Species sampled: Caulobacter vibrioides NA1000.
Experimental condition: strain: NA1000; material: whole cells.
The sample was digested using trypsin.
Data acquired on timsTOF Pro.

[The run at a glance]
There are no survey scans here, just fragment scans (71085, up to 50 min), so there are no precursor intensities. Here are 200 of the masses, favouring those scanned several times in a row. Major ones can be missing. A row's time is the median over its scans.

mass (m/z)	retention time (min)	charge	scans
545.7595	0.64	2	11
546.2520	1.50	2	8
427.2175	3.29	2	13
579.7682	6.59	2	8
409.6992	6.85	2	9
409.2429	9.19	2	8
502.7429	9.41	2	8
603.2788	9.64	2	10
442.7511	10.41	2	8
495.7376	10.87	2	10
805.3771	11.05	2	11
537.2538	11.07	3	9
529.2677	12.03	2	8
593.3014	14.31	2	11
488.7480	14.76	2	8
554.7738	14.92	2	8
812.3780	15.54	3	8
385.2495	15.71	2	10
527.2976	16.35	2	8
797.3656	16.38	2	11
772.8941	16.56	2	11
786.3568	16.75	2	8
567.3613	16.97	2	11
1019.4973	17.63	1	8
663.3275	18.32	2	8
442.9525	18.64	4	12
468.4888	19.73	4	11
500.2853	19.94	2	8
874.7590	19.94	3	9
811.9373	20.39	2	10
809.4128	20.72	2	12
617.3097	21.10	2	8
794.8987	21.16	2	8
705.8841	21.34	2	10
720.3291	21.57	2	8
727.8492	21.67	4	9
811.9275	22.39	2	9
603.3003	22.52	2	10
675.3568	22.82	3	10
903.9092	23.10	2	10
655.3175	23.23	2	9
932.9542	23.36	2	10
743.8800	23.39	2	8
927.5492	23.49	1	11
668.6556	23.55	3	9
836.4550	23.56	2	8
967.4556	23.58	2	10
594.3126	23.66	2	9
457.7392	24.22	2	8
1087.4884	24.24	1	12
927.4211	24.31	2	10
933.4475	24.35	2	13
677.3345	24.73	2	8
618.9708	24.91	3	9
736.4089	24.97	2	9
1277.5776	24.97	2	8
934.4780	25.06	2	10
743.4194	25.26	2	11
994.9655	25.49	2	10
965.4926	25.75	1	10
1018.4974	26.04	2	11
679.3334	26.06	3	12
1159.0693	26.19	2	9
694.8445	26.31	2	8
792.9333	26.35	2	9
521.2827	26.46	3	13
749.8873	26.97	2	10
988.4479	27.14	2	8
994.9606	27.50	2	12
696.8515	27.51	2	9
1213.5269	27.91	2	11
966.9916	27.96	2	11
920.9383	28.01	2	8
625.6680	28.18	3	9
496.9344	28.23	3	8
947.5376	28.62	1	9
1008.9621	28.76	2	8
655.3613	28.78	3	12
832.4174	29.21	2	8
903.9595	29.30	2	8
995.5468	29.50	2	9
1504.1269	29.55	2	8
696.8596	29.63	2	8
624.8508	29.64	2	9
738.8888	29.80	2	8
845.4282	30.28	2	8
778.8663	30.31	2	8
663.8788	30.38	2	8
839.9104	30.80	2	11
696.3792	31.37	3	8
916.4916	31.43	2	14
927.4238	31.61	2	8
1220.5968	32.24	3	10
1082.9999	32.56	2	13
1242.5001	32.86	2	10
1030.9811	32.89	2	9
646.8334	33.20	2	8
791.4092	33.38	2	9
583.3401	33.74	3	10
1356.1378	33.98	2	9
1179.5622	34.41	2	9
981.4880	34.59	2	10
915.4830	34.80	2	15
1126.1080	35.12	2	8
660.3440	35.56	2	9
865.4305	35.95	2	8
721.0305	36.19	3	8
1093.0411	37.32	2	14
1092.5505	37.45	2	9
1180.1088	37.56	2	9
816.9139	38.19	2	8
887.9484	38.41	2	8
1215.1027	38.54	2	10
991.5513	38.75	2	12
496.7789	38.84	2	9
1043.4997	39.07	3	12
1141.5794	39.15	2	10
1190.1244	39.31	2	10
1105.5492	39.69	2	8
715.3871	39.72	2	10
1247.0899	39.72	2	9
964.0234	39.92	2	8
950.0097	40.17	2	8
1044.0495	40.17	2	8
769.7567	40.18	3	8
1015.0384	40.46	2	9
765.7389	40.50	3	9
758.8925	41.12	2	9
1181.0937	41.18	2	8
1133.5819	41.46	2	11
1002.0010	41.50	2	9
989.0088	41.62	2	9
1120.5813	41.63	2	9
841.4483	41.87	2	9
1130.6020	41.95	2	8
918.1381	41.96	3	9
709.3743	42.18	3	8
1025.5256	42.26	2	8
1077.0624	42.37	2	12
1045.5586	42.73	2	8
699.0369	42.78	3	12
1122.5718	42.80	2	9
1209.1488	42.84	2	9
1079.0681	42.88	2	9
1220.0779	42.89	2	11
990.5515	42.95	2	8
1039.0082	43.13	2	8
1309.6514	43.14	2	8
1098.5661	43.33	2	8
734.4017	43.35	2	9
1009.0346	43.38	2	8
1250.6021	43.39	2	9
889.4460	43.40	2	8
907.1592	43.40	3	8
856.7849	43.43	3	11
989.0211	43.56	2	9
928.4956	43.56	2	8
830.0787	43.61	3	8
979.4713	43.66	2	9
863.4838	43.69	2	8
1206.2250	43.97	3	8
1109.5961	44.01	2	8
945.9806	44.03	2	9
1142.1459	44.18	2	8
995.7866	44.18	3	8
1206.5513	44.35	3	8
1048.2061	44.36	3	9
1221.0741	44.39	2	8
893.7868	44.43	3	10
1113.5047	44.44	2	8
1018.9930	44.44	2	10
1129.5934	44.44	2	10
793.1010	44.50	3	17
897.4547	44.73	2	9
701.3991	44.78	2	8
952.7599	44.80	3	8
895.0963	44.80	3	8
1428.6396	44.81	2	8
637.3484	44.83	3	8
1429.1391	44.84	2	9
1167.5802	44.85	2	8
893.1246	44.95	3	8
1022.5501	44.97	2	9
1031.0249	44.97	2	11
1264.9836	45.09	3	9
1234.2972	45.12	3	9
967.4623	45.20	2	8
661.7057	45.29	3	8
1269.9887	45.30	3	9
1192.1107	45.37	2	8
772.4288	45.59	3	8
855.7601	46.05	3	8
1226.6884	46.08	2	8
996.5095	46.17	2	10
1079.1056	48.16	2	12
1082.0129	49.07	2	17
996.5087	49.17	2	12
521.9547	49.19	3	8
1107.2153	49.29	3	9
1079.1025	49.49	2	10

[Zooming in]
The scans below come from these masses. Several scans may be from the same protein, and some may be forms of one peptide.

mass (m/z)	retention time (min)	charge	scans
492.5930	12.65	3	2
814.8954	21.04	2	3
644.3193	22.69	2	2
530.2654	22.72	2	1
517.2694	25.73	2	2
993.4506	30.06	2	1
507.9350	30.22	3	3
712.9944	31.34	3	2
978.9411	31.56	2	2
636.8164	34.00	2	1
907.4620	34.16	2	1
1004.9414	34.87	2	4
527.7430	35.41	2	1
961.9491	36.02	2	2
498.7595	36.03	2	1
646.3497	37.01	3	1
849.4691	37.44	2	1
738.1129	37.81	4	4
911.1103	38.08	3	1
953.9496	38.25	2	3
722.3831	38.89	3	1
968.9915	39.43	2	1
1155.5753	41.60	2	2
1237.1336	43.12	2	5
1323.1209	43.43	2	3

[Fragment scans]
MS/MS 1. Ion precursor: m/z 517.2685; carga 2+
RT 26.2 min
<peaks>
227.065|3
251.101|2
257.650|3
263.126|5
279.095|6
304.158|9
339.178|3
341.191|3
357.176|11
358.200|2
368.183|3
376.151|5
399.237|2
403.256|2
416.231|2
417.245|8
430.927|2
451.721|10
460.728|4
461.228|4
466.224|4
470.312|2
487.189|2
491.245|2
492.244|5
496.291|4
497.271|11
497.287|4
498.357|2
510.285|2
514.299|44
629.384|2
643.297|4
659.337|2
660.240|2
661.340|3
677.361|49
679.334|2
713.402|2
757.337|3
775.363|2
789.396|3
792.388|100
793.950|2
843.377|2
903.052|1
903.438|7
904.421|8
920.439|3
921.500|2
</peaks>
Peak annotations: 304.158 = y2, 417.245 = y3, 514.299 = y4, 257.650 = y4++, 677.361 = y5, 339.178 = y5++, 792.388 = y6, 920.439 = y7, 460.728 = y7++, 357.176 = b3, 399.237 = y3-H2O, 496.291 = y4-H2O, 497.271 = y4-NH3, 775.363 = y6-NH3, 903.438 = y7-NH3, 451.721 = y7-H2O++, 251.101 = int. DY-CO, 279.095 = int. DY, 376.151 = int. DYP, 461.228 = y7++ M+1
First choice: LQDYPLER
Estimated probability: 99%
Protein: Acyl-CoA dehydrogenase, short-chain specific (CCNA_01412, A0A0H3C6G8)

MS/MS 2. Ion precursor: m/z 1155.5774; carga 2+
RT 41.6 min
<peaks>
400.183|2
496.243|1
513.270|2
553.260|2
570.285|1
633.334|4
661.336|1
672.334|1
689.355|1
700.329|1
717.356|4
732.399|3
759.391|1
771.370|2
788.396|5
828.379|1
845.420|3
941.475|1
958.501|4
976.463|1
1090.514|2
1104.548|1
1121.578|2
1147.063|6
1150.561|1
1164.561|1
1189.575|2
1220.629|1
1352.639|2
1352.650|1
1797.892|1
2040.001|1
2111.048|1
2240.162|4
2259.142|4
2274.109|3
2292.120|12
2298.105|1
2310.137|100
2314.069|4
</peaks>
Peak annotations: 633.334 = y7, 732.399 = y8, 976.463 = y10, 1090.514 = y11, 1189.575 = y12, 1352.639 = y13, 1797.892 = y18, 2040.001 = y20, 2111.048 = y21, 400.183 = b4, 513.270 = b5, 570.285 = b6, 717.356 = b7, 788.396 = b8, 845.420 = b9, 958.501 = b10, 1121.578 = b11, 1220.629 = b12, 496.243 = b5-NH3, 553.260 = b6-NH3, 700.329 = b7-NH3, 771.370 = b8-NH3, 828.379 = b9-NH3, 941.475 = b10-NH3, 1104.548 = b11-NH3, 1147.063 = parent-NH3++, 2310.137 = parent
First choice: QAAELGFAGIYVNEDVGGSGLSR
Estimated probability: 99%
Protein: Acyl-CoA dehydrogenase, short-chain specific (CCNA_01412, A0A0H3C6G8)

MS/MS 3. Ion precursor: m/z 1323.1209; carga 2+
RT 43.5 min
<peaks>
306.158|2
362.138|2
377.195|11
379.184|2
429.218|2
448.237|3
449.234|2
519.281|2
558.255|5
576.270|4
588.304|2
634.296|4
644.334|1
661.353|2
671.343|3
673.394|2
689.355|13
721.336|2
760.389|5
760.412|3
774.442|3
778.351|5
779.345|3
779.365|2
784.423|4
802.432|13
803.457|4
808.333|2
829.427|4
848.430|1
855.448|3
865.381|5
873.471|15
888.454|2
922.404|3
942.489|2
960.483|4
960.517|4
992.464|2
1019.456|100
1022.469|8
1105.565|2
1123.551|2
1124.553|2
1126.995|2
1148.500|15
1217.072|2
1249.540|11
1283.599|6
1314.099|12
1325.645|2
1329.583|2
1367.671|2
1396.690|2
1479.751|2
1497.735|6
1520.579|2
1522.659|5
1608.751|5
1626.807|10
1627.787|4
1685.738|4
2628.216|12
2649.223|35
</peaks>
Peak annotations: 306.158 = y2, 377.195 = y3, 448.237 = y4, 634.296 = y6, 721.336 = y7, 778.351 = y8, 865.381 = y9, 922.404 = y10, 1019.456 = y11, 1148.500 = y12, 1249.540 = y13, 1522.659 = y15, 1685.738 = y16, 576.270 = b5, 689.355 = b6, 802.432 = b7, 873.471 = b8, 960.517 = b9, 1123.551 = b10, 1283.599 = b11, 1396.690 = b12, 1497.735 = b13, 429.218 = b4-H2O, 558.255 = b5-H2O, 671.343 = b6-H2O, 784.423 = b7-H2O, 855.448 = b8-H2O, 942.489 = b9-H2O, 1105.565 = b10-H2O, 1608.751 = b14-H2O, 774.442 = a7, 1314.099 = parent-H2O++, 362.138 = int. TME, 1124.553 = b10 M+1
First choice: LTTMELIASYC[Carbamidomethyl]LTEPGSGSDAAAMR
Estimated probability: 99%
Protein: Acyl-CoA dehydrogenase, short-chain specific (CCNA_01412, A0A0H3C6G8)

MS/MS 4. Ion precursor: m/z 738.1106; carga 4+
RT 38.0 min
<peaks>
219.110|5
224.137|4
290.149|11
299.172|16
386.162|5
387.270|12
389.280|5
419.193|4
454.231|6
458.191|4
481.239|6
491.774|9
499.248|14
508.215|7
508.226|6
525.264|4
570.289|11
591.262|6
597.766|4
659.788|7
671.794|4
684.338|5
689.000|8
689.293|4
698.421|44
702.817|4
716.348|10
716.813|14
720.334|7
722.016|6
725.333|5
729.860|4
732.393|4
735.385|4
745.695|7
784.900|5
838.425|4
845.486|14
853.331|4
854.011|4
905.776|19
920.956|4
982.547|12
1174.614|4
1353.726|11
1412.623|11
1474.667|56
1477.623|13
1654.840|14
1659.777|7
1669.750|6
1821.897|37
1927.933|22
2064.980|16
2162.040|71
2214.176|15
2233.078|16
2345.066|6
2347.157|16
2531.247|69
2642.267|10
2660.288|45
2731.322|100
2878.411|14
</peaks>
Peak annotations: 387.270 = y3, 698.421 = y6, 845.486 = y7, 982.547 = y8, 491.774 = y8++, 1353.726 = y11, 1654.840 = y13, 920.956 = y15++, 1927.933 = y16, 2064.980 = y17, 689.000 = y17+++, 2162.040 = y18, 2233.078 = y19, 2531.247 = y22, 2660.288 = y23, 2731.322 = y24, 2878.411 = y25, 219.110 = b2, 290.149 = b3, 419.193 = b4, 2642.267 = y23-H2O, 299.172 = int. GQL, 508.215 = int. PHSAD
First choice: AFAEGQLAPHSADWDENKHFPVDVLR
Estimated probability: 99%
Protein: Acyl-CoA dehydrogenase, short-chain specific (CCNA_01412, A0A0H3C6G8)

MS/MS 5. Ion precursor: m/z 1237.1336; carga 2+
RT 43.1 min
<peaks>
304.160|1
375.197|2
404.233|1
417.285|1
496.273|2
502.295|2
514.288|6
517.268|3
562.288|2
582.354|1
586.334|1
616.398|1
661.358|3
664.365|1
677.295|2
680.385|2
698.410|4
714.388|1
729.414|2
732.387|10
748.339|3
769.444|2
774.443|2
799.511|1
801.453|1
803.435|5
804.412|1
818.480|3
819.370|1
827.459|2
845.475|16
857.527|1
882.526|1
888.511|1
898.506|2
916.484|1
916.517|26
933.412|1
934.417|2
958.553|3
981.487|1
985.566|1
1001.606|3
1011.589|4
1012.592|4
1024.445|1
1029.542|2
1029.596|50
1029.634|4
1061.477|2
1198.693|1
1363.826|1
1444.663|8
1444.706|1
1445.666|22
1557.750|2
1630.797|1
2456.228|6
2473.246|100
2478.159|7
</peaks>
Peak annotations: 304.160 = y2, 375.197 = y3, 517.268 = y5, 677.295 = y6, 748.339 = y7, 819.370 = y8, 933.412 = y9, 1061.477 = y10, 1444.663 = y14, 1557.750 = y15, 514.288 = b5, 661.358 = b6, 732.387 = b7, 845.475 = b8, 916.517 = b9, 1029.596 = b10, 496.273 = b5-H2O, 714.388 = b7-H2O, 827.459 = b8-H2O, 898.506 = b9-H2O, 1011.589 = b10-H2O, 888.511 = a9, 1001.606 = a10, 2473.246 = parent, 1012.592 = b10-H2O M+1
First choice: LATEVFALALPATNQNAAC[Carbamidomethyl]AAAER
Estimated probability: 99%
Protein: Cyclic di-GMP effector protein PopA (popA, A0A0H3C8I4)

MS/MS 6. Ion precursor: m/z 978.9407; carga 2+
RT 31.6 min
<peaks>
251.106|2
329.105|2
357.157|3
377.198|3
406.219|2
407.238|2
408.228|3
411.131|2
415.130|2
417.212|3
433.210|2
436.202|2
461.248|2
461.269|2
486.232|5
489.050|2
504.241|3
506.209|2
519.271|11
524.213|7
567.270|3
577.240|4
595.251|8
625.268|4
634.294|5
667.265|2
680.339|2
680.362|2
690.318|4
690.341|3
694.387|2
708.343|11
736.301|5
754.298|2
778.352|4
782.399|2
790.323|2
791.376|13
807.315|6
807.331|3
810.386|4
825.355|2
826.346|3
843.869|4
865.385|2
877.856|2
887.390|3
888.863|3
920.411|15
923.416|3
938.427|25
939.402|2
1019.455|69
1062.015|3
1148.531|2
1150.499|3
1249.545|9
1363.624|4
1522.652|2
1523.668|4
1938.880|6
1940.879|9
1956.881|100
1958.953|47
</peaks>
Compared with scan 3, this peptide measures about 688.36 Da lighter. The peaks in common include scan 3's y3, y6, y8, y9, y11, y13 and y15. Moved by the same mass: scan 3's b11 to 595.251 (b5 here), b12 to 708.343 (b6 here).
Peak annotations: 377.198 = y3, 519.271 = y5, 634.294 = y6, 778.352 = y8, 865.385 = y9, 1019.455 = y11, 1249.545 = y13, 625.268 = y13++, 1522.652 = y15, 595.251 = b5, 708.343 = b6, 938.427 = b8, 417.212 = b4-H2O, 577.240 = b5-H2O, 690.318 = b6-H2O, 791.376 = b7-H2O, 920.411 = b8-H2O, 680.339 = a6, 1956.881 = parent, 411.131 = int. SYC[Carbamidomethyl], 524.213 = int. SYC[Carbamidomethyl]L
First choice: IASYC[Carbamidomethyl]LTEPGSGSDAAAMR
Estimated probability: 99%
Protein: Acyl-CoA dehydrogenase, short-chain specific (CCNA_01412, A0A0H3C6G8)

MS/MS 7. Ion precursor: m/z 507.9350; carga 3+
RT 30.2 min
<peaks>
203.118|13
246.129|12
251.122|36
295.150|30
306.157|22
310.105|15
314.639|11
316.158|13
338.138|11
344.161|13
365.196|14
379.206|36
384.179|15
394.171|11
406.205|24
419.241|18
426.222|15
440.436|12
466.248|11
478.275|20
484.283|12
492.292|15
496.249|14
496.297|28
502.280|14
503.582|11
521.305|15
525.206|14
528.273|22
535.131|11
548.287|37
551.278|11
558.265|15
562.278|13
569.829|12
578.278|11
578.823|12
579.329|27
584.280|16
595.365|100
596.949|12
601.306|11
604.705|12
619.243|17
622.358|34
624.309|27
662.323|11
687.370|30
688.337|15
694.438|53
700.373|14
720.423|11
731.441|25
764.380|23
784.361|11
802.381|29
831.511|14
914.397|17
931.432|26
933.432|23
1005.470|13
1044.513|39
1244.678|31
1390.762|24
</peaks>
Peak annotations: 306.157 = y2, 419.241 = y3, 548.287 = y4, 662.323 = y5, 802.381 = y7, 931.432 = y8, 1044.513 = y9, 365.196 = b3, 478.275 = b4, 914.397 = y8-NH3
First choice: VHQILEGT[Dehydrated]NEIMR
Estimated probability: 85%
Protein: Acyl-CoA dehydrogenase, short-chain specific (CCNA_01412, A0A0H3C6G8)

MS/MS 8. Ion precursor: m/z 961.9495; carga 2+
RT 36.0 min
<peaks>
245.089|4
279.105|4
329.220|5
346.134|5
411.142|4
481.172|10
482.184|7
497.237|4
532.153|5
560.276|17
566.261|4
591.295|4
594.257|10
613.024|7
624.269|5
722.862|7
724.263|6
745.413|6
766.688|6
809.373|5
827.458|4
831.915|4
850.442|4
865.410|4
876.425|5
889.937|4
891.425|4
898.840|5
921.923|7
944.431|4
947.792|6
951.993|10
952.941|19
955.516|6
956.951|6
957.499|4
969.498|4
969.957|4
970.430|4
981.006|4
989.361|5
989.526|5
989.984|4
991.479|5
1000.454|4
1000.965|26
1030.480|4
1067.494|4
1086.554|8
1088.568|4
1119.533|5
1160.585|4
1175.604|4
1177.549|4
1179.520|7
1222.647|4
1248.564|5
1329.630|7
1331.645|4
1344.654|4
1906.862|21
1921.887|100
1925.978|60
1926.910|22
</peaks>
Peak annotations: 560.276 = y5, 1086.554 = y10, 1329.630 = y12, 481.172 = b4, 594.257 = b5, 566.261 = a5, 952.941 = parent-H2O++
First choice: M[Oxidation]DFALNEDQVAIQDAAR
Estimated probability: 90%
Protein: Acyl-CoA dehydrogenase, short-chain specific (CCNA_01412, A0A0H3C6G8)

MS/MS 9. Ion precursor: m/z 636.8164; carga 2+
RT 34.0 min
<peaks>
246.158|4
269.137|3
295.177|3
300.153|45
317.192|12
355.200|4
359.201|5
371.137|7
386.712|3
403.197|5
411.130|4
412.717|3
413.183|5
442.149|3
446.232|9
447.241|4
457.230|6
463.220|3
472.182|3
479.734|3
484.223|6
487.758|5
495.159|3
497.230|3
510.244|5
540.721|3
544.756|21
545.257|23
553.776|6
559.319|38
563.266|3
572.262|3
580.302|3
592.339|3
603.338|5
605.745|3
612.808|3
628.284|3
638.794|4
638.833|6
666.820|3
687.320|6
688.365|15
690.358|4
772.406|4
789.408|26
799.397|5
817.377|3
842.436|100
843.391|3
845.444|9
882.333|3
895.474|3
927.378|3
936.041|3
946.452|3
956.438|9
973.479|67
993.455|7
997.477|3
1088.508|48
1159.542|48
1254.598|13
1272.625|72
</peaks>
Peak annotations: none made
First choice: none found

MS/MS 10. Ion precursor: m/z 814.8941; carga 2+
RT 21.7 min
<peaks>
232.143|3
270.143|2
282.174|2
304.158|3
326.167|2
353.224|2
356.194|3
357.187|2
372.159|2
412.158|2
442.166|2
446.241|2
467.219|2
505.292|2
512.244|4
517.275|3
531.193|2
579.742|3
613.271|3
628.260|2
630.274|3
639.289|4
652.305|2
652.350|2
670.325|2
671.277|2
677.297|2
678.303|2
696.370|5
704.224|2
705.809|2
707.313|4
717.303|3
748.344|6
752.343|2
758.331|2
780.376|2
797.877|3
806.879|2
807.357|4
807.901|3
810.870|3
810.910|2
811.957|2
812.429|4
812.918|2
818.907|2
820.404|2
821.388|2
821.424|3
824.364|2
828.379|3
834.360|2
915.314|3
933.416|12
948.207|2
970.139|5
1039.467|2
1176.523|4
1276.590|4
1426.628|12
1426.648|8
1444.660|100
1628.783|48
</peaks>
Relative to scan 5, the neutral mass is about 844.48 Da lighter. The peaks in common include scan 5's y2, y5, y6, y7, y9 and y14.
Peak annotations: 304.158 = y2, 446.241 = y4, 517.275 = y5, 677.297 = y6, 748.344 = y7, 933.416 = y9, 467.219 = y9++, 1276.590 = y12, 1444.660 = y14, 353.224 = b4, 696.370 = b7, 357.187 = y3-H2O, 579.742 = y11-NH3++, 630.274 = y12-NH3++, 1426.648 = y14-H2O, 1628.783 = parent, 270.143 = int. PAT
First choice: ALPATNQNAAC[Carbamidomethyl]AAAER
Estimated probability: 99%
Protein: Cyclic di-GMP effector protein PopA (popA, A0A0H3C8I4)

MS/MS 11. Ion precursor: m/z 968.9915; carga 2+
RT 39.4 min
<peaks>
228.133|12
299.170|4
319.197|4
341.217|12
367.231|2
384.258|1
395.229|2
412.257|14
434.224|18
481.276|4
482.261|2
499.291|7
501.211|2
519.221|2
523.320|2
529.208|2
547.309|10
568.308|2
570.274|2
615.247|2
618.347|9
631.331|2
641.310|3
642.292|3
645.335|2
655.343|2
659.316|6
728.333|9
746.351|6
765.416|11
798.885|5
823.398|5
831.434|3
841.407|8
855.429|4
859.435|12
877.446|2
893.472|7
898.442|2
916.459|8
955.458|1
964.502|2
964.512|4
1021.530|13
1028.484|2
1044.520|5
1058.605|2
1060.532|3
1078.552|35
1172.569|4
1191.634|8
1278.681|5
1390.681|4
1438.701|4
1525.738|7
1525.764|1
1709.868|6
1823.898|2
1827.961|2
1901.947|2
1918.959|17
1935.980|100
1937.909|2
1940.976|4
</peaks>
Peak annotations: 319.197 = y3, 434.224 = y4, 547.309 = y5, 618.347 = y6, 765.416 = y7, 893.472 = y8, 964.512 = y9, 1021.530 = y10, 1078.552 = y11, 1191.634 = y12, 1278.681 = y13, 1438.701 = y14, 1525.738 = y15, 798.885 = y16++, 1709.868 = y17, 855.429 = y17++, 1823.898 = y18, 228.133 = b2, 341.217 = b3, 412.257 = b4, 499.291 = b5, 659.316 = b6, 746.351 = b7, 859.435 = b8, 916.459 = b9, 1044.520 = b11, 1172.569 = b12, 1390.681 = b14, 1060.532 = y11-H2O, 631.331 = y13-NH3++, 395.229 = b4-NH3, 481.276 = b5-H2O, 482.261 = b5-NH3, 641.310 = b6-H2O, 642.292 = b6-NH3, 728.333 = b7-H2O, 898.442 = b9-H2O, 955.458 = b10-H2O, 384.258 = a4, 299.170 = int. NIA
First choice: LNIASC[Carbamidomethyl]SLGGAQFALDTAK
Estimated probability: 99%
Protein: Acyl-CoA dehydrogenase, short-chain specific (CCNA_01412, A0A0H3C6G8)

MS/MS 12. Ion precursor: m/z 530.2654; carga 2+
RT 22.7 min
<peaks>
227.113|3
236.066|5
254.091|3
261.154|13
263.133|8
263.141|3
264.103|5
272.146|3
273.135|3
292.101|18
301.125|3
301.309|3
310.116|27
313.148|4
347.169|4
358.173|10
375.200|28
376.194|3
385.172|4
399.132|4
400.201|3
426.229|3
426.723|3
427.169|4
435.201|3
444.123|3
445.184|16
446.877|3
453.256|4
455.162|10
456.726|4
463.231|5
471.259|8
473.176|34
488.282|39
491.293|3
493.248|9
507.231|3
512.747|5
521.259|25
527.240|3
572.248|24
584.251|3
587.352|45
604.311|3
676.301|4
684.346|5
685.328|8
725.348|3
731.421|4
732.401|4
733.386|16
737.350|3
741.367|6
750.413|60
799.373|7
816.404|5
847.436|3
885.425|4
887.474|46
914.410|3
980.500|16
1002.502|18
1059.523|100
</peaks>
Peak annotations: 261.154 = y3, 375.200 = y4, 488.282 = y5, 587.352 = y6, 750.413 = y7, 887.474 = y8, 1002.502 = y9, 310.116 = b3, 473.176 = b4, 572.248 = b5, 685.328 = b6, 799.373 = b7, 358.173 = y4-NH3, 471.259 = y5-NH3, 733.386 = y7-NH3, 493.248 = y9-NH3++, 292.101 = b3-H2O, 455.162 = b4-H2O, 445.184 = a4, 521.259 = parent-H2O++, 1059.523 = parent, 263.141 = int. YV, 400.201 = int. HYV
First choice: GDHYVLNGGK
Estimated probability: 99%
Protein: Acyl-CoA dehydrogenase, short-chain specific (CCNA_01412, A0A0H3C6G8)

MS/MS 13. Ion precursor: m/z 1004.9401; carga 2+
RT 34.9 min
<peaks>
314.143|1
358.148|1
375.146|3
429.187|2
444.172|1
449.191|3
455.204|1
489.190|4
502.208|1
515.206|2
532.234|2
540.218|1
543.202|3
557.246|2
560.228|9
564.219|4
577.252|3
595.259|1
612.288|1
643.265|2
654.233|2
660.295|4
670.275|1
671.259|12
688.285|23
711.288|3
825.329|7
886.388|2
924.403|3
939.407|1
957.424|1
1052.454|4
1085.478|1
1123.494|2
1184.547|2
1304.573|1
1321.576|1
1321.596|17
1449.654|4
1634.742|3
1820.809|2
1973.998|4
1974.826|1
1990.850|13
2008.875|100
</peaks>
Peak annotations: 449.191 = y3, 564.219 = y4, 711.288 = y5, 825.329 = y6, 924.403 = y7, 1052.454 = y8, 1123.494 = y9, 1321.596 = y11, 1449.654 = y12, 1634.742 = y14, 1820.809 = y15, 375.146 = b3, 489.190 = b4, 560.228 = b5, 688.285 = b6, 886.388 = b8, 957.424 = b9, 1085.478 = b10, 1184.547 = b11, 1304.573 = y11-NH3, 543.202 = b5-NH3, 670.275 = b6-H2O, 671.259 = b6-NH3, 532.234 = a5, 660.295 = a6, 2008.875 = parent, 314.143 = int. NAQ, 358.148 = int. GWN, 429.187 = int. GWNA
First choice: MGWNAQPTAQVNFDNC[Carbamidomethyl]R
Estimated probability: 99%
Protein: Acyl-CoA dehydrogenase, short-chain specific (CCNA_01412, A0A0H3C6G8)

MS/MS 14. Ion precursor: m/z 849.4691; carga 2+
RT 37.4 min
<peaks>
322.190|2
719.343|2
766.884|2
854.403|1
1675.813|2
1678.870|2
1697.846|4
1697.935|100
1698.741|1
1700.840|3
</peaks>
Peak annotations: 322.190 = y2, 719.343 = y6, 1697.935 = parent
First choice: RLPVIAISEPNADFR
Estimated probability: 60%
Protein: Cyclic di-GMP effector protein PopA (popA, A0A0H3C8I4), if the peptide is right

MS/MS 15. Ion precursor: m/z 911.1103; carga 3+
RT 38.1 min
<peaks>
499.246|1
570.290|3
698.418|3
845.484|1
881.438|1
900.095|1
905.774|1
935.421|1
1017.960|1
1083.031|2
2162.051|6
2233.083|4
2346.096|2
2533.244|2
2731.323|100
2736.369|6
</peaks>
Compared with scan 4, this peptide measures about 218.10 Da lighter. Shared peaks include scan 4's y6, y7, y18 and y19.
Peak annotations: 698.418 = y6, 845.484 = y7, 2162.051 = y18, 2233.083 = y19, 499.246 = b5, 570.290 = b6, 935.421 = b17-NH3++, 2731.323 = parent
First choice: AEGQLAPHSADWDENKHFPVDVLR
Estimated probability: 60%
Protein: Acyl-CoA dehydrogenase, short-chain specific (CCNA_01412, A0A0H3C6G8), if the peptide is right

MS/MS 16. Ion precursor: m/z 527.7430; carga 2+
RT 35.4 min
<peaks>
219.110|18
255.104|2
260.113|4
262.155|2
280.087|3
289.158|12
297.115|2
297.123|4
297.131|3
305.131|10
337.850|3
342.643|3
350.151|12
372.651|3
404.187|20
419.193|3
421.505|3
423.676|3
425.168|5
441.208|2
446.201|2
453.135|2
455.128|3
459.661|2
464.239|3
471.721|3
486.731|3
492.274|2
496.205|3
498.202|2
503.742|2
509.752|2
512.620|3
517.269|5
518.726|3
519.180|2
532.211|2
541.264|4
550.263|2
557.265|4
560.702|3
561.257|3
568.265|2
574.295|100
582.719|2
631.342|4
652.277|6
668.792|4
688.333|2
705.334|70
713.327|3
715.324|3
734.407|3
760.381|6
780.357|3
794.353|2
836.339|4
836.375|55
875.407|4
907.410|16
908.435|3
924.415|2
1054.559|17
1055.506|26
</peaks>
Peak annotations: 289.158 = y3, 404.187 = y4, 517.269 = y5, 574.295 = y6, 705.334 = y7, 836.375 = y8, 907.410 = y9, 219.110 = b2, 350.151 = b3, 557.265 = y6-NH3
First choice: FAMMGLDGGR
Estimated probability: 99%
Protein: Acyl-CoA dehydrogenase, short-chain specific (CCNA_01412, A0A0H3C6G8)

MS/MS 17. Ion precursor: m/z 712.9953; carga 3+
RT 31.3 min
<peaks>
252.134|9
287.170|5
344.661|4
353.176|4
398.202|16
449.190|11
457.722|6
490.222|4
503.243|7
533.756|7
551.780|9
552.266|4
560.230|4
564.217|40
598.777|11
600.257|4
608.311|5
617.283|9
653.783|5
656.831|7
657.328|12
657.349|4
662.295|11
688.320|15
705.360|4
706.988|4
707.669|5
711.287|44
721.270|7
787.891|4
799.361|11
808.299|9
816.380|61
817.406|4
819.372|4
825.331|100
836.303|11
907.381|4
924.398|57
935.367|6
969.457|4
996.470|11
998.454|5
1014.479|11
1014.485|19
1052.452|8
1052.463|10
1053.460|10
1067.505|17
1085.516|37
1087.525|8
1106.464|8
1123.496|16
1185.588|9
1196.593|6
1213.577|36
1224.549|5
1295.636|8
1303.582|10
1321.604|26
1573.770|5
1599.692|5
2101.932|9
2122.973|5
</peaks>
Relative to scan 13, this peptide measures about 128.10 Da heavier. Recurring here: that scan's y3, y4, y5, y6, y7, y8, y9 and y11. Moved by the same mass: scan 13's b3 to 503.243 (b4 here), b4 to 617.283 (b5 here), b5 to 688.320 (b6 here), b6 to 816.380 (b7 here), b8 to 1014.485 (b9 here).
Peak annotations: 449.190 = y3, 564.217 = y4, 711.287 = y5, 825.331 = y6, 924.398 = y7, 1052.463 = y8, 1123.496 = y9, 1224.549 = y10, 1321.604 = y11, 503.243 = b4, 617.283 = b5, 688.320 = b6, 344.661 = b6++, 816.380 = b7, 1014.485 = b9, 1085.516 = b10, 1213.577 = b11, 656.831 = b12++, 1573.770 = b14, 808.299 = y6-NH3, 907.381 = y7-NH3, 1106.464 = y9-NH3, 1303.582 = y11-H2O, 600.257 = b5-NH3, 799.361 = b7-NH3, 996.470 = b9-H2O, 1067.505 = b10-H2O, 598.777 = b11-NH3++, 1295.636 = b12-NH3, 1185.588 = a11, 706.988 = parent-H2O+++, 398.202 = int. AQPT, 1053.460 = y8 M+1
First choice: KMGWNAQPTAQVNFDNC[Carbamidomethyl]R
Estimated probability: 99%
Protein: Acyl-CoA dehydrogenase, short-chain specific (CCNA_01412, A0A0H3C6G8)

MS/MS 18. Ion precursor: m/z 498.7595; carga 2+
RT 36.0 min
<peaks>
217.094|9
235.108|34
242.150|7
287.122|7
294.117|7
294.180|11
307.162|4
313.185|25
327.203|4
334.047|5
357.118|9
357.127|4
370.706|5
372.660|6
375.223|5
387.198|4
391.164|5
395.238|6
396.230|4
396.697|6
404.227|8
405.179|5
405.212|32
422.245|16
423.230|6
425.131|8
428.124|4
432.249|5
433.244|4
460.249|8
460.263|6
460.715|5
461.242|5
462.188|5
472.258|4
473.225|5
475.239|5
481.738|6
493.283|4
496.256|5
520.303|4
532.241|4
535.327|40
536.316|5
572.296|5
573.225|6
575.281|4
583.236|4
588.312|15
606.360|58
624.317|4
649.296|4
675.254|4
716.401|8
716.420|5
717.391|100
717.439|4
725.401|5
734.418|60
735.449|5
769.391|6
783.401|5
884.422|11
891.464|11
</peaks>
Peak annotations: 294.180 = y2, 422.245 = y3, 535.327 = y4, 606.360 = y5, 734.418 = y6, 391.164 = b3, 575.281 = b5, 404.227 = y3-H2O, 405.212 = y3-NH3, 717.391 = y6-NH3, 235.108 = a2, 242.150 = int. LQ, 313.185 = int. QAL
First choice: DFQALQFK
Estimated probability: 99%
Protein: Acyl-CoA dehydrogenase, short-chain specific (CCNA_01412, A0A0H3C6G8)

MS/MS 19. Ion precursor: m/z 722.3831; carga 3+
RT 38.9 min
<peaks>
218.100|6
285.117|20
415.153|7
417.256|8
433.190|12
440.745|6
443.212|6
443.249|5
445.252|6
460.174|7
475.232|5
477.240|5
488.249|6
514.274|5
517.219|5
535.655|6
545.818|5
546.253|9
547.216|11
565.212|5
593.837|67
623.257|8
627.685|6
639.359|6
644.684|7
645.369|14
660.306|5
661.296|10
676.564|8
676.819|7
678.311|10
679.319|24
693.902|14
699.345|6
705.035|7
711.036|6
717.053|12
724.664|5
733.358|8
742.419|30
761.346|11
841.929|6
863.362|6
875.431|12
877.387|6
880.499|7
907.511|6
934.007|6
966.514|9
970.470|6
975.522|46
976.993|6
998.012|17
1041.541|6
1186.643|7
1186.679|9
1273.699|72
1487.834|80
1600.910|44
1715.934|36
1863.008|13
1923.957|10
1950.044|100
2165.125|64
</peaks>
Peak annotations: 645.369 = y6, 742.419 = y7, 1186.679 = y11, 593.837 = y11++, 1273.699 = y12, 693.902 = y13++, 1487.834 = y14, 1600.910 = y15, 1715.934 = y16, 1863.008 = y17, 1950.044 = y18, 975.522 = y18++, 678.311 = b6, 966.514 = y18-H2O++, 285.117 = b3-H2O, 547.216 = b5-H2O, 660.306 = b6-H2O, 761.346 = b7-H2O, 2165.125 = parent, 443.249 = int. DLTL, 445.252 = int. PPLH
First choice: SQSFDLTLSPPLHPSQAALR
Estimated probability: 99%
Protein: Cyclic di-GMP effector protein PopA (popA, A0A0H3C8I4)

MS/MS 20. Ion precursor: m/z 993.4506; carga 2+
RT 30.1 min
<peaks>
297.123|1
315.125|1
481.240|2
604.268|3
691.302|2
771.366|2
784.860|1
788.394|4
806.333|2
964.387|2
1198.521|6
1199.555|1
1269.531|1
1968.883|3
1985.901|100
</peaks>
Against scan 4, this peptide measures about 963.53 Da lighter. Moved by the same mass: that scan's y13 to 691.302 (y5 here), y16 to 964.387 (y8 here), y18 to 1198.521 (y10 here), y19 to 1269.531 (y11 here).
Peak annotations: 691.302 = y5, 806.333 = y6, 964.387 = y8, 1198.521 = y10, 1269.531 = y11, 604.268 = b6, 788.394 = b8, 771.366 = b8-NH3, 1985.901 = parent
First choice: AFAEGQLAPHSADWDENK
Estimated probability: 90%
Protein: Acyl-CoA dehydrogenase, short-chain specific (CCNA_01412, A0A0H3C6G8)

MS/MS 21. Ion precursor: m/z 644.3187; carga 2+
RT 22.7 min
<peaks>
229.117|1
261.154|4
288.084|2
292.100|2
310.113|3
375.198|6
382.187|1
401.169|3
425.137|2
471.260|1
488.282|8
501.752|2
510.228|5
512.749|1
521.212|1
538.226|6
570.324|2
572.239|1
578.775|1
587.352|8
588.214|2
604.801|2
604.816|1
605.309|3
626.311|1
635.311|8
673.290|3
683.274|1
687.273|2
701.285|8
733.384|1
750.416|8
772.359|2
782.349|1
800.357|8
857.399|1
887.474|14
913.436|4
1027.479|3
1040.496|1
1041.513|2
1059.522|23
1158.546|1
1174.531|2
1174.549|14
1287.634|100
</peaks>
Compared with scan 12, the neutral mass is about 228.11 Da heavier. The peaks in common include that scan's y3, y4, y5, y6, y7 and y8. Shifted by that mass: that scan's b3 to 538.226 (b5 here), b4 to 701.285 (b6 here), b5 to 800.357 (b7 here), b6 to 913.436 (b8 here), b7 to 1027.479 (b9 here).
Peak annotations: 261.154 = y3, 375.198 = y4, 488.282 = y5, 587.352 = y6, 750.416 = y7, 887.474 = y8, 501.752 = y9++, 1059.522 = y10, 1174.549 = y11, 229.117 = b2, 401.169 = b4, 538.226 = b5, 701.285 = b6, 800.357 = b7, 913.436 = b8, 1027.479 = b9, 471.260 = y5-NH3, 570.324 = y6-NH3, 733.384 = y7-NH3, 1041.513 = y10-H2O, 578.775 = y11-H2O++, 683.274 = b6-H2O, 782.349 = b7-H2O, 510.228 = a5, 673.290 = a6, 772.359 = a7, 635.311 = parent-H2O++, 1287.634 = parent, 288.084 = int. DGD, 310.113 = int. GDH
First choice: LDGDHYVLNGGK
Estimated probability: 99%
Protein: Acyl-CoA dehydrogenase, short-chain specific (CCNA_01412, A0A0H3C6G8)

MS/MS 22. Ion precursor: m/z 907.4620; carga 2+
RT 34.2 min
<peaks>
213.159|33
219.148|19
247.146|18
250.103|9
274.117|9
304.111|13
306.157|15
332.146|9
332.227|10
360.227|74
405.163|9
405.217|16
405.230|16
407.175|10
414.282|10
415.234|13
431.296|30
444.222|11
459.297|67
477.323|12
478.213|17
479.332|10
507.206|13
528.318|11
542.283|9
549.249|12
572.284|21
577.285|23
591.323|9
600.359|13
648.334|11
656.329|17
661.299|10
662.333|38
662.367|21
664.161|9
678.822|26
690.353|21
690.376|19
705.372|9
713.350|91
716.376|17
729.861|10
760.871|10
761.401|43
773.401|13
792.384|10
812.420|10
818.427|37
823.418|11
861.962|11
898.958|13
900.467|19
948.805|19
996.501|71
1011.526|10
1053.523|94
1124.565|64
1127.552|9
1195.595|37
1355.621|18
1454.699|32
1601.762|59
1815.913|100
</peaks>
Peak annotations: 306.157 = y2, 405.230 = y3, 542.283 = y4, 656.329 = y6, 713.350 = y7, 812.420 = y8, 996.501 = y10, 1053.523 = y11, 1124.565 = y12, 1195.595 = y13, 1355.621 = y14, 1454.699 = y15, 1601.762 = y16, 213.159 = b2, 360.227 = b3, 459.297 = b4, 690.353 = b6, 761.401 = b7, 818.427 = b8, 792.384 = y16-H2O++, 662.367 = a6, 898.958 = parent-NH3++, 219.148 = int. VF-CO, 247.146 = int. VF, 407.175 = int. FVC[Carbamidomethyl], 478.213 = int. FVC[Carbamidomethyl]A
First choice: IVFVC[Carbamidomethyl]AAGPSVGGGHVMR
Estimated probability: 99%
Protein: SpsG-related polysaccharide biosynthesis protein (flmD, A0A0H3CDI2)

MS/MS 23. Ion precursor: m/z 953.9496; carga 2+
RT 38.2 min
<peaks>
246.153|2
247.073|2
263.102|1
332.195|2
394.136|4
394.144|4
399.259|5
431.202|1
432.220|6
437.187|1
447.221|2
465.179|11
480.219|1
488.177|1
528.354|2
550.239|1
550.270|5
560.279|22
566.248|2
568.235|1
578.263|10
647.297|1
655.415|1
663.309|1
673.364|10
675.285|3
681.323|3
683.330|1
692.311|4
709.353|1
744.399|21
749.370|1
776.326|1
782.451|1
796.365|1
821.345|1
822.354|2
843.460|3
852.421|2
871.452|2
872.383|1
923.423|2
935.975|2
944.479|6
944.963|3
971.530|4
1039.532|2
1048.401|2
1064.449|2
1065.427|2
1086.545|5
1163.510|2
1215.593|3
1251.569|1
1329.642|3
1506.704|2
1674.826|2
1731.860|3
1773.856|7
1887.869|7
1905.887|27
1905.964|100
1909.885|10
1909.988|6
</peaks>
Compared with scan 8, this peptide measures about 16.00 Da lighter. Recurring here: scan 8's y5, y10 and y12. Shifted by that mass: scan 8's b4 to 465.179, b5 to 578.263.
Peak annotations: 246.153 = y2, 432.220 = y4, 560.279 = y5, 673.364 = y6, 744.399 = y7, 843.460 = y8, 971.530 = y9, 1086.545 = y10, 1215.593 = y11, 1329.642 = y12, 247.073 = b2, 394.144 = b3, 465.179 = b4, 578.263 = b5, 692.311 = b6, 821.345 = b7, 1064.449 = b9, 1163.510 = b10, 675.285 = b6-NH3, 437.187 = a4, 550.270 = a5, 944.963 = parent-H2O++, 332.195 = int. FAL, 447.221 = int. DFAL
First choice: MDFALNEDQVAIQDAAR
Estimated probability: 99%
Protein: Acyl-CoA dehydrogenase, short-chain specific (CCNA_01412, A0A0H3C6G8)

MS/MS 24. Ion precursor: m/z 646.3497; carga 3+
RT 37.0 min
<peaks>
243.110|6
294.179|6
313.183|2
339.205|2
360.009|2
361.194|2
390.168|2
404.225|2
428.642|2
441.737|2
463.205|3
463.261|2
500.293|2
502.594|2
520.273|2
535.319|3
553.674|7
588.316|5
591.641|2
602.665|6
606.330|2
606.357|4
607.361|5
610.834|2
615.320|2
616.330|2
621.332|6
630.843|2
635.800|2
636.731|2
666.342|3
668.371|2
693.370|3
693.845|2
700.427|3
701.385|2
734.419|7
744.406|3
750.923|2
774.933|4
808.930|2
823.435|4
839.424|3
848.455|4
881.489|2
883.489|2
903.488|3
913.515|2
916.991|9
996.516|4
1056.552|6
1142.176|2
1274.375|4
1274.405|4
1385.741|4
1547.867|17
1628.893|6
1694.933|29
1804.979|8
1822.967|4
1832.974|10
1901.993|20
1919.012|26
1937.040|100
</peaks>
Compared with scan 18, this peptide measures about 940.52 Da heavier. Shared peaks include that scan's y2, y4, y5 and y6.
Peak annotations: 294.179 = y2, 535.319 = y4, 606.357 = y5, 734.419 = y6, 881.489 = y7, 996.516 = y8, 1547.867 = y13, 1694.933 = y14, 1822.967 = y15, 243.110 = b2, 1056.552 = b9, 666.342 = b11++, 404.225 = y3-H2O, 610.834 = y10-NH3++, 1804.979 = y15-H2O, 903.488 = y15-NH3++, 520.273 = b9-NH3++, 1937.040 = parent, 313.183 = int. QAL, 361.194 = int. FGR
First choice: NQFGRPLKDFQALQFK
Estimated probability: 99%
Protein: Acyl-CoA dehydrogenase, short-chain specific (CCNA_01412, A0A0H3C6G8)

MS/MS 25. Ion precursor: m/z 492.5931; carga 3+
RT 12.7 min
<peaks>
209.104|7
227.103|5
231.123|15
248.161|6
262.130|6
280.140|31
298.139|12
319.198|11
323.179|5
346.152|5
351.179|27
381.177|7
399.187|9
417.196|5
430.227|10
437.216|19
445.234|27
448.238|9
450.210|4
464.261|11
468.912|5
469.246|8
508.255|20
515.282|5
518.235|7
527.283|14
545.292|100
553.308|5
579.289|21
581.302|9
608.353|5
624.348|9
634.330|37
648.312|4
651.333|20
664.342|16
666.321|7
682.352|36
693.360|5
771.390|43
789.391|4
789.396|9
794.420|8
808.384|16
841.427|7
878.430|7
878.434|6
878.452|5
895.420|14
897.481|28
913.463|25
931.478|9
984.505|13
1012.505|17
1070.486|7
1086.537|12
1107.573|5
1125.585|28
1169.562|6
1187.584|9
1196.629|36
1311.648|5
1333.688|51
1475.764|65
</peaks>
Peak annotations: 248.161 = y2, 319.198 = y3, 448.238 = y4, 545.292 = y5, 682.352 = y6, 897.481 = y8, 1012.505 = y9, 1125.585 = y10, 1196.629 = y11, 1333.688 = y12, 445.234 = y12+++, 468.912 = y13+++, 280.140 = b3, 351.179 = b4, 464.261 = b5, 579.289 = b6, 666.321 = b7, 794.420 = b8, 931.478 = b9, 430.227 = y4-H2O, 527.283 = y5-H2O, 664.342 = y6-H2O, 1107.573 = y10-H2O, 262.130 = b3-H2O, 648.312 = b7-H2O, 913.463 = b9-H2O, 1311.648 = b13-H2O, 1475.764 = parent, 209.104 = int. AH, 227.103 = int. PE, 298.139 = int. PEA, 399.187 = int. PEAT, 437.216 = int. HALD, 469.246 = y13+++ M+1
First choice: AAHALDSKHPEATK
Estimated probability: 99%
Protein: Acyl-CoA dehydrogenase, short-chain specific (CCNA_01412, A0A0H3C6G8)

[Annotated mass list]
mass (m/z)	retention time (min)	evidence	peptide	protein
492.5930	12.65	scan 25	AAHALDSKHPEATK	Acyl-CoA dehydrogenase, short-chain specific (A0A0H3C6G8)
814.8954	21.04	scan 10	ALPATNQNAAC[Carbamidomethyl]AAAER	popA
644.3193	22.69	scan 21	LDGDHYVLNGGK	Acyl-CoA dehydrogenase, short-chain specific (A0A0H3C6G8)
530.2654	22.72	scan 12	GDHYVLNGGK	Acyl-CoA dehydrogenase, short-chain specific (A0A0H3C6G8)
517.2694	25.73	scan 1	LQDYPLER	Acyl-CoA dehydrogenase, short-chain specific (A0A0H3C6G8)
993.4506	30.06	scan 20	AFAEGQLAPHSADWDENK	Acyl-CoA dehydrogenase, short-chain specific (A0A0H3C6G8)
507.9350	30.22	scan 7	VHQILEGT[Dehydrated]NEIMR	Acyl-CoA dehydrogenase, short-chain specific (A0A0H3C6G8)
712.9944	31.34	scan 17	KMGWNAQPTAQVNFDNC[Carbamidomethyl]R	Acyl-CoA dehydrogenase, short-chain specific (A0A0H3C6G8)
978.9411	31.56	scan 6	IASYC[Carbamidomethyl]LTEPGSGSDAAAMR	Acyl-CoA dehydrogenase, short-chain specific (A0A0H3C6G8)
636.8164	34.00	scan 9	unassigned	-
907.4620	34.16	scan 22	IVFVC[Carbamidomethyl]AAGPSVGGGHVMR	flmD
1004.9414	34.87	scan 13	MGWNAQPTAQVNFDNC[Carbamidomethyl]R	Acyl-CoA dehydrogenase, short-chain specific (A0A0H3C6G8)
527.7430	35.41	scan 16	FAMMGLDGGR	Acyl-CoA dehydrogenase, short-chain specific (A0A0H3C6G8)
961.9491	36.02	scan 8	M[Oxidation]DFALNEDQVAIQDAAR	Acyl-CoA dehydrogenase, short-chain specific (A0A0H3C6G8)
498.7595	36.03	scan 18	DFQALQFK	Acyl-CoA dehydrogenase, short-chain specific (A0A0H3C6G8)
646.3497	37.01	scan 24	NQFGRPLKDFQALQFK	Acyl-CoA dehydrogenase, short-chain specific (A0A0H3C6G8)
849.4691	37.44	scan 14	RLPVIAISEPNADFR (uncertain)	popA, if the peptide is right
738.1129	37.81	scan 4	AFAEGQLAPHSADWDENKHFPVDVLR	Acyl-CoA dehydrogenase, short-chain specific (A0A0H3C6G8)
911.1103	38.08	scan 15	AEGQLAPHSADWDENKHFPVDVLR (uncertain)	Acyl-CoA dehydrogenase, short-chain specific (A0A0H3C6G8), if the peptide is right
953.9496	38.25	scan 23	MDFALNEDQVAIQDAAR	Acyl-CoA dehydrogenase, short-chain specific (A0A0H3C6G8)
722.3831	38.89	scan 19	SQSFDLTLSPPLHPSQAALR	popA
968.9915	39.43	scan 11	LNIASC[Carbamidomethyl]SLGGAQFALDTAK	Acyl-CoA dehydrogenase, short-chain specific (A0A0H3C6G8)
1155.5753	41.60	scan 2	QAAELGFAGIYVNEDVGGSGLSR	Acyl-CoA dehydrogenase, short-chain specific (A0A0H3C6G8)
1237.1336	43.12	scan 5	LATEVFALALPATNQNAAC[Carbamidomethyl]AAAER	popA
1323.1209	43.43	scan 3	LTTMELIASYC[Carbamidomethyl]LTEPGSGSDAAAMR	Acyl-CoA dehydrogenase, short-chain specific (A0A0H3C6G8)

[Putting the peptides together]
- Scans 1, 2, 3, 4, 6, 7, 8, 11, 12, 13, 16, 17, 18, 20, 21, 23, 24 and 25: 17 peptides of Acyl-CoA dehydrogenase, short-chain specific (CCNA_01412, A0A0H3C6G8). These scans cover residues 3-68, 115-139, 144-155, 201-218, 234-262, 269-284, 302-315, 345-352 and 359-371 of its 381 residues. Scan 15 may belong here too.
- Scans 5, 10 and 19: 3 peptides of Cyclic di-GMP effector protein PopA (popA, A0A0H3C8I4). These scans cover residues 93-112 and 365-388 of its 441 residues. Scan 14 may belong here too.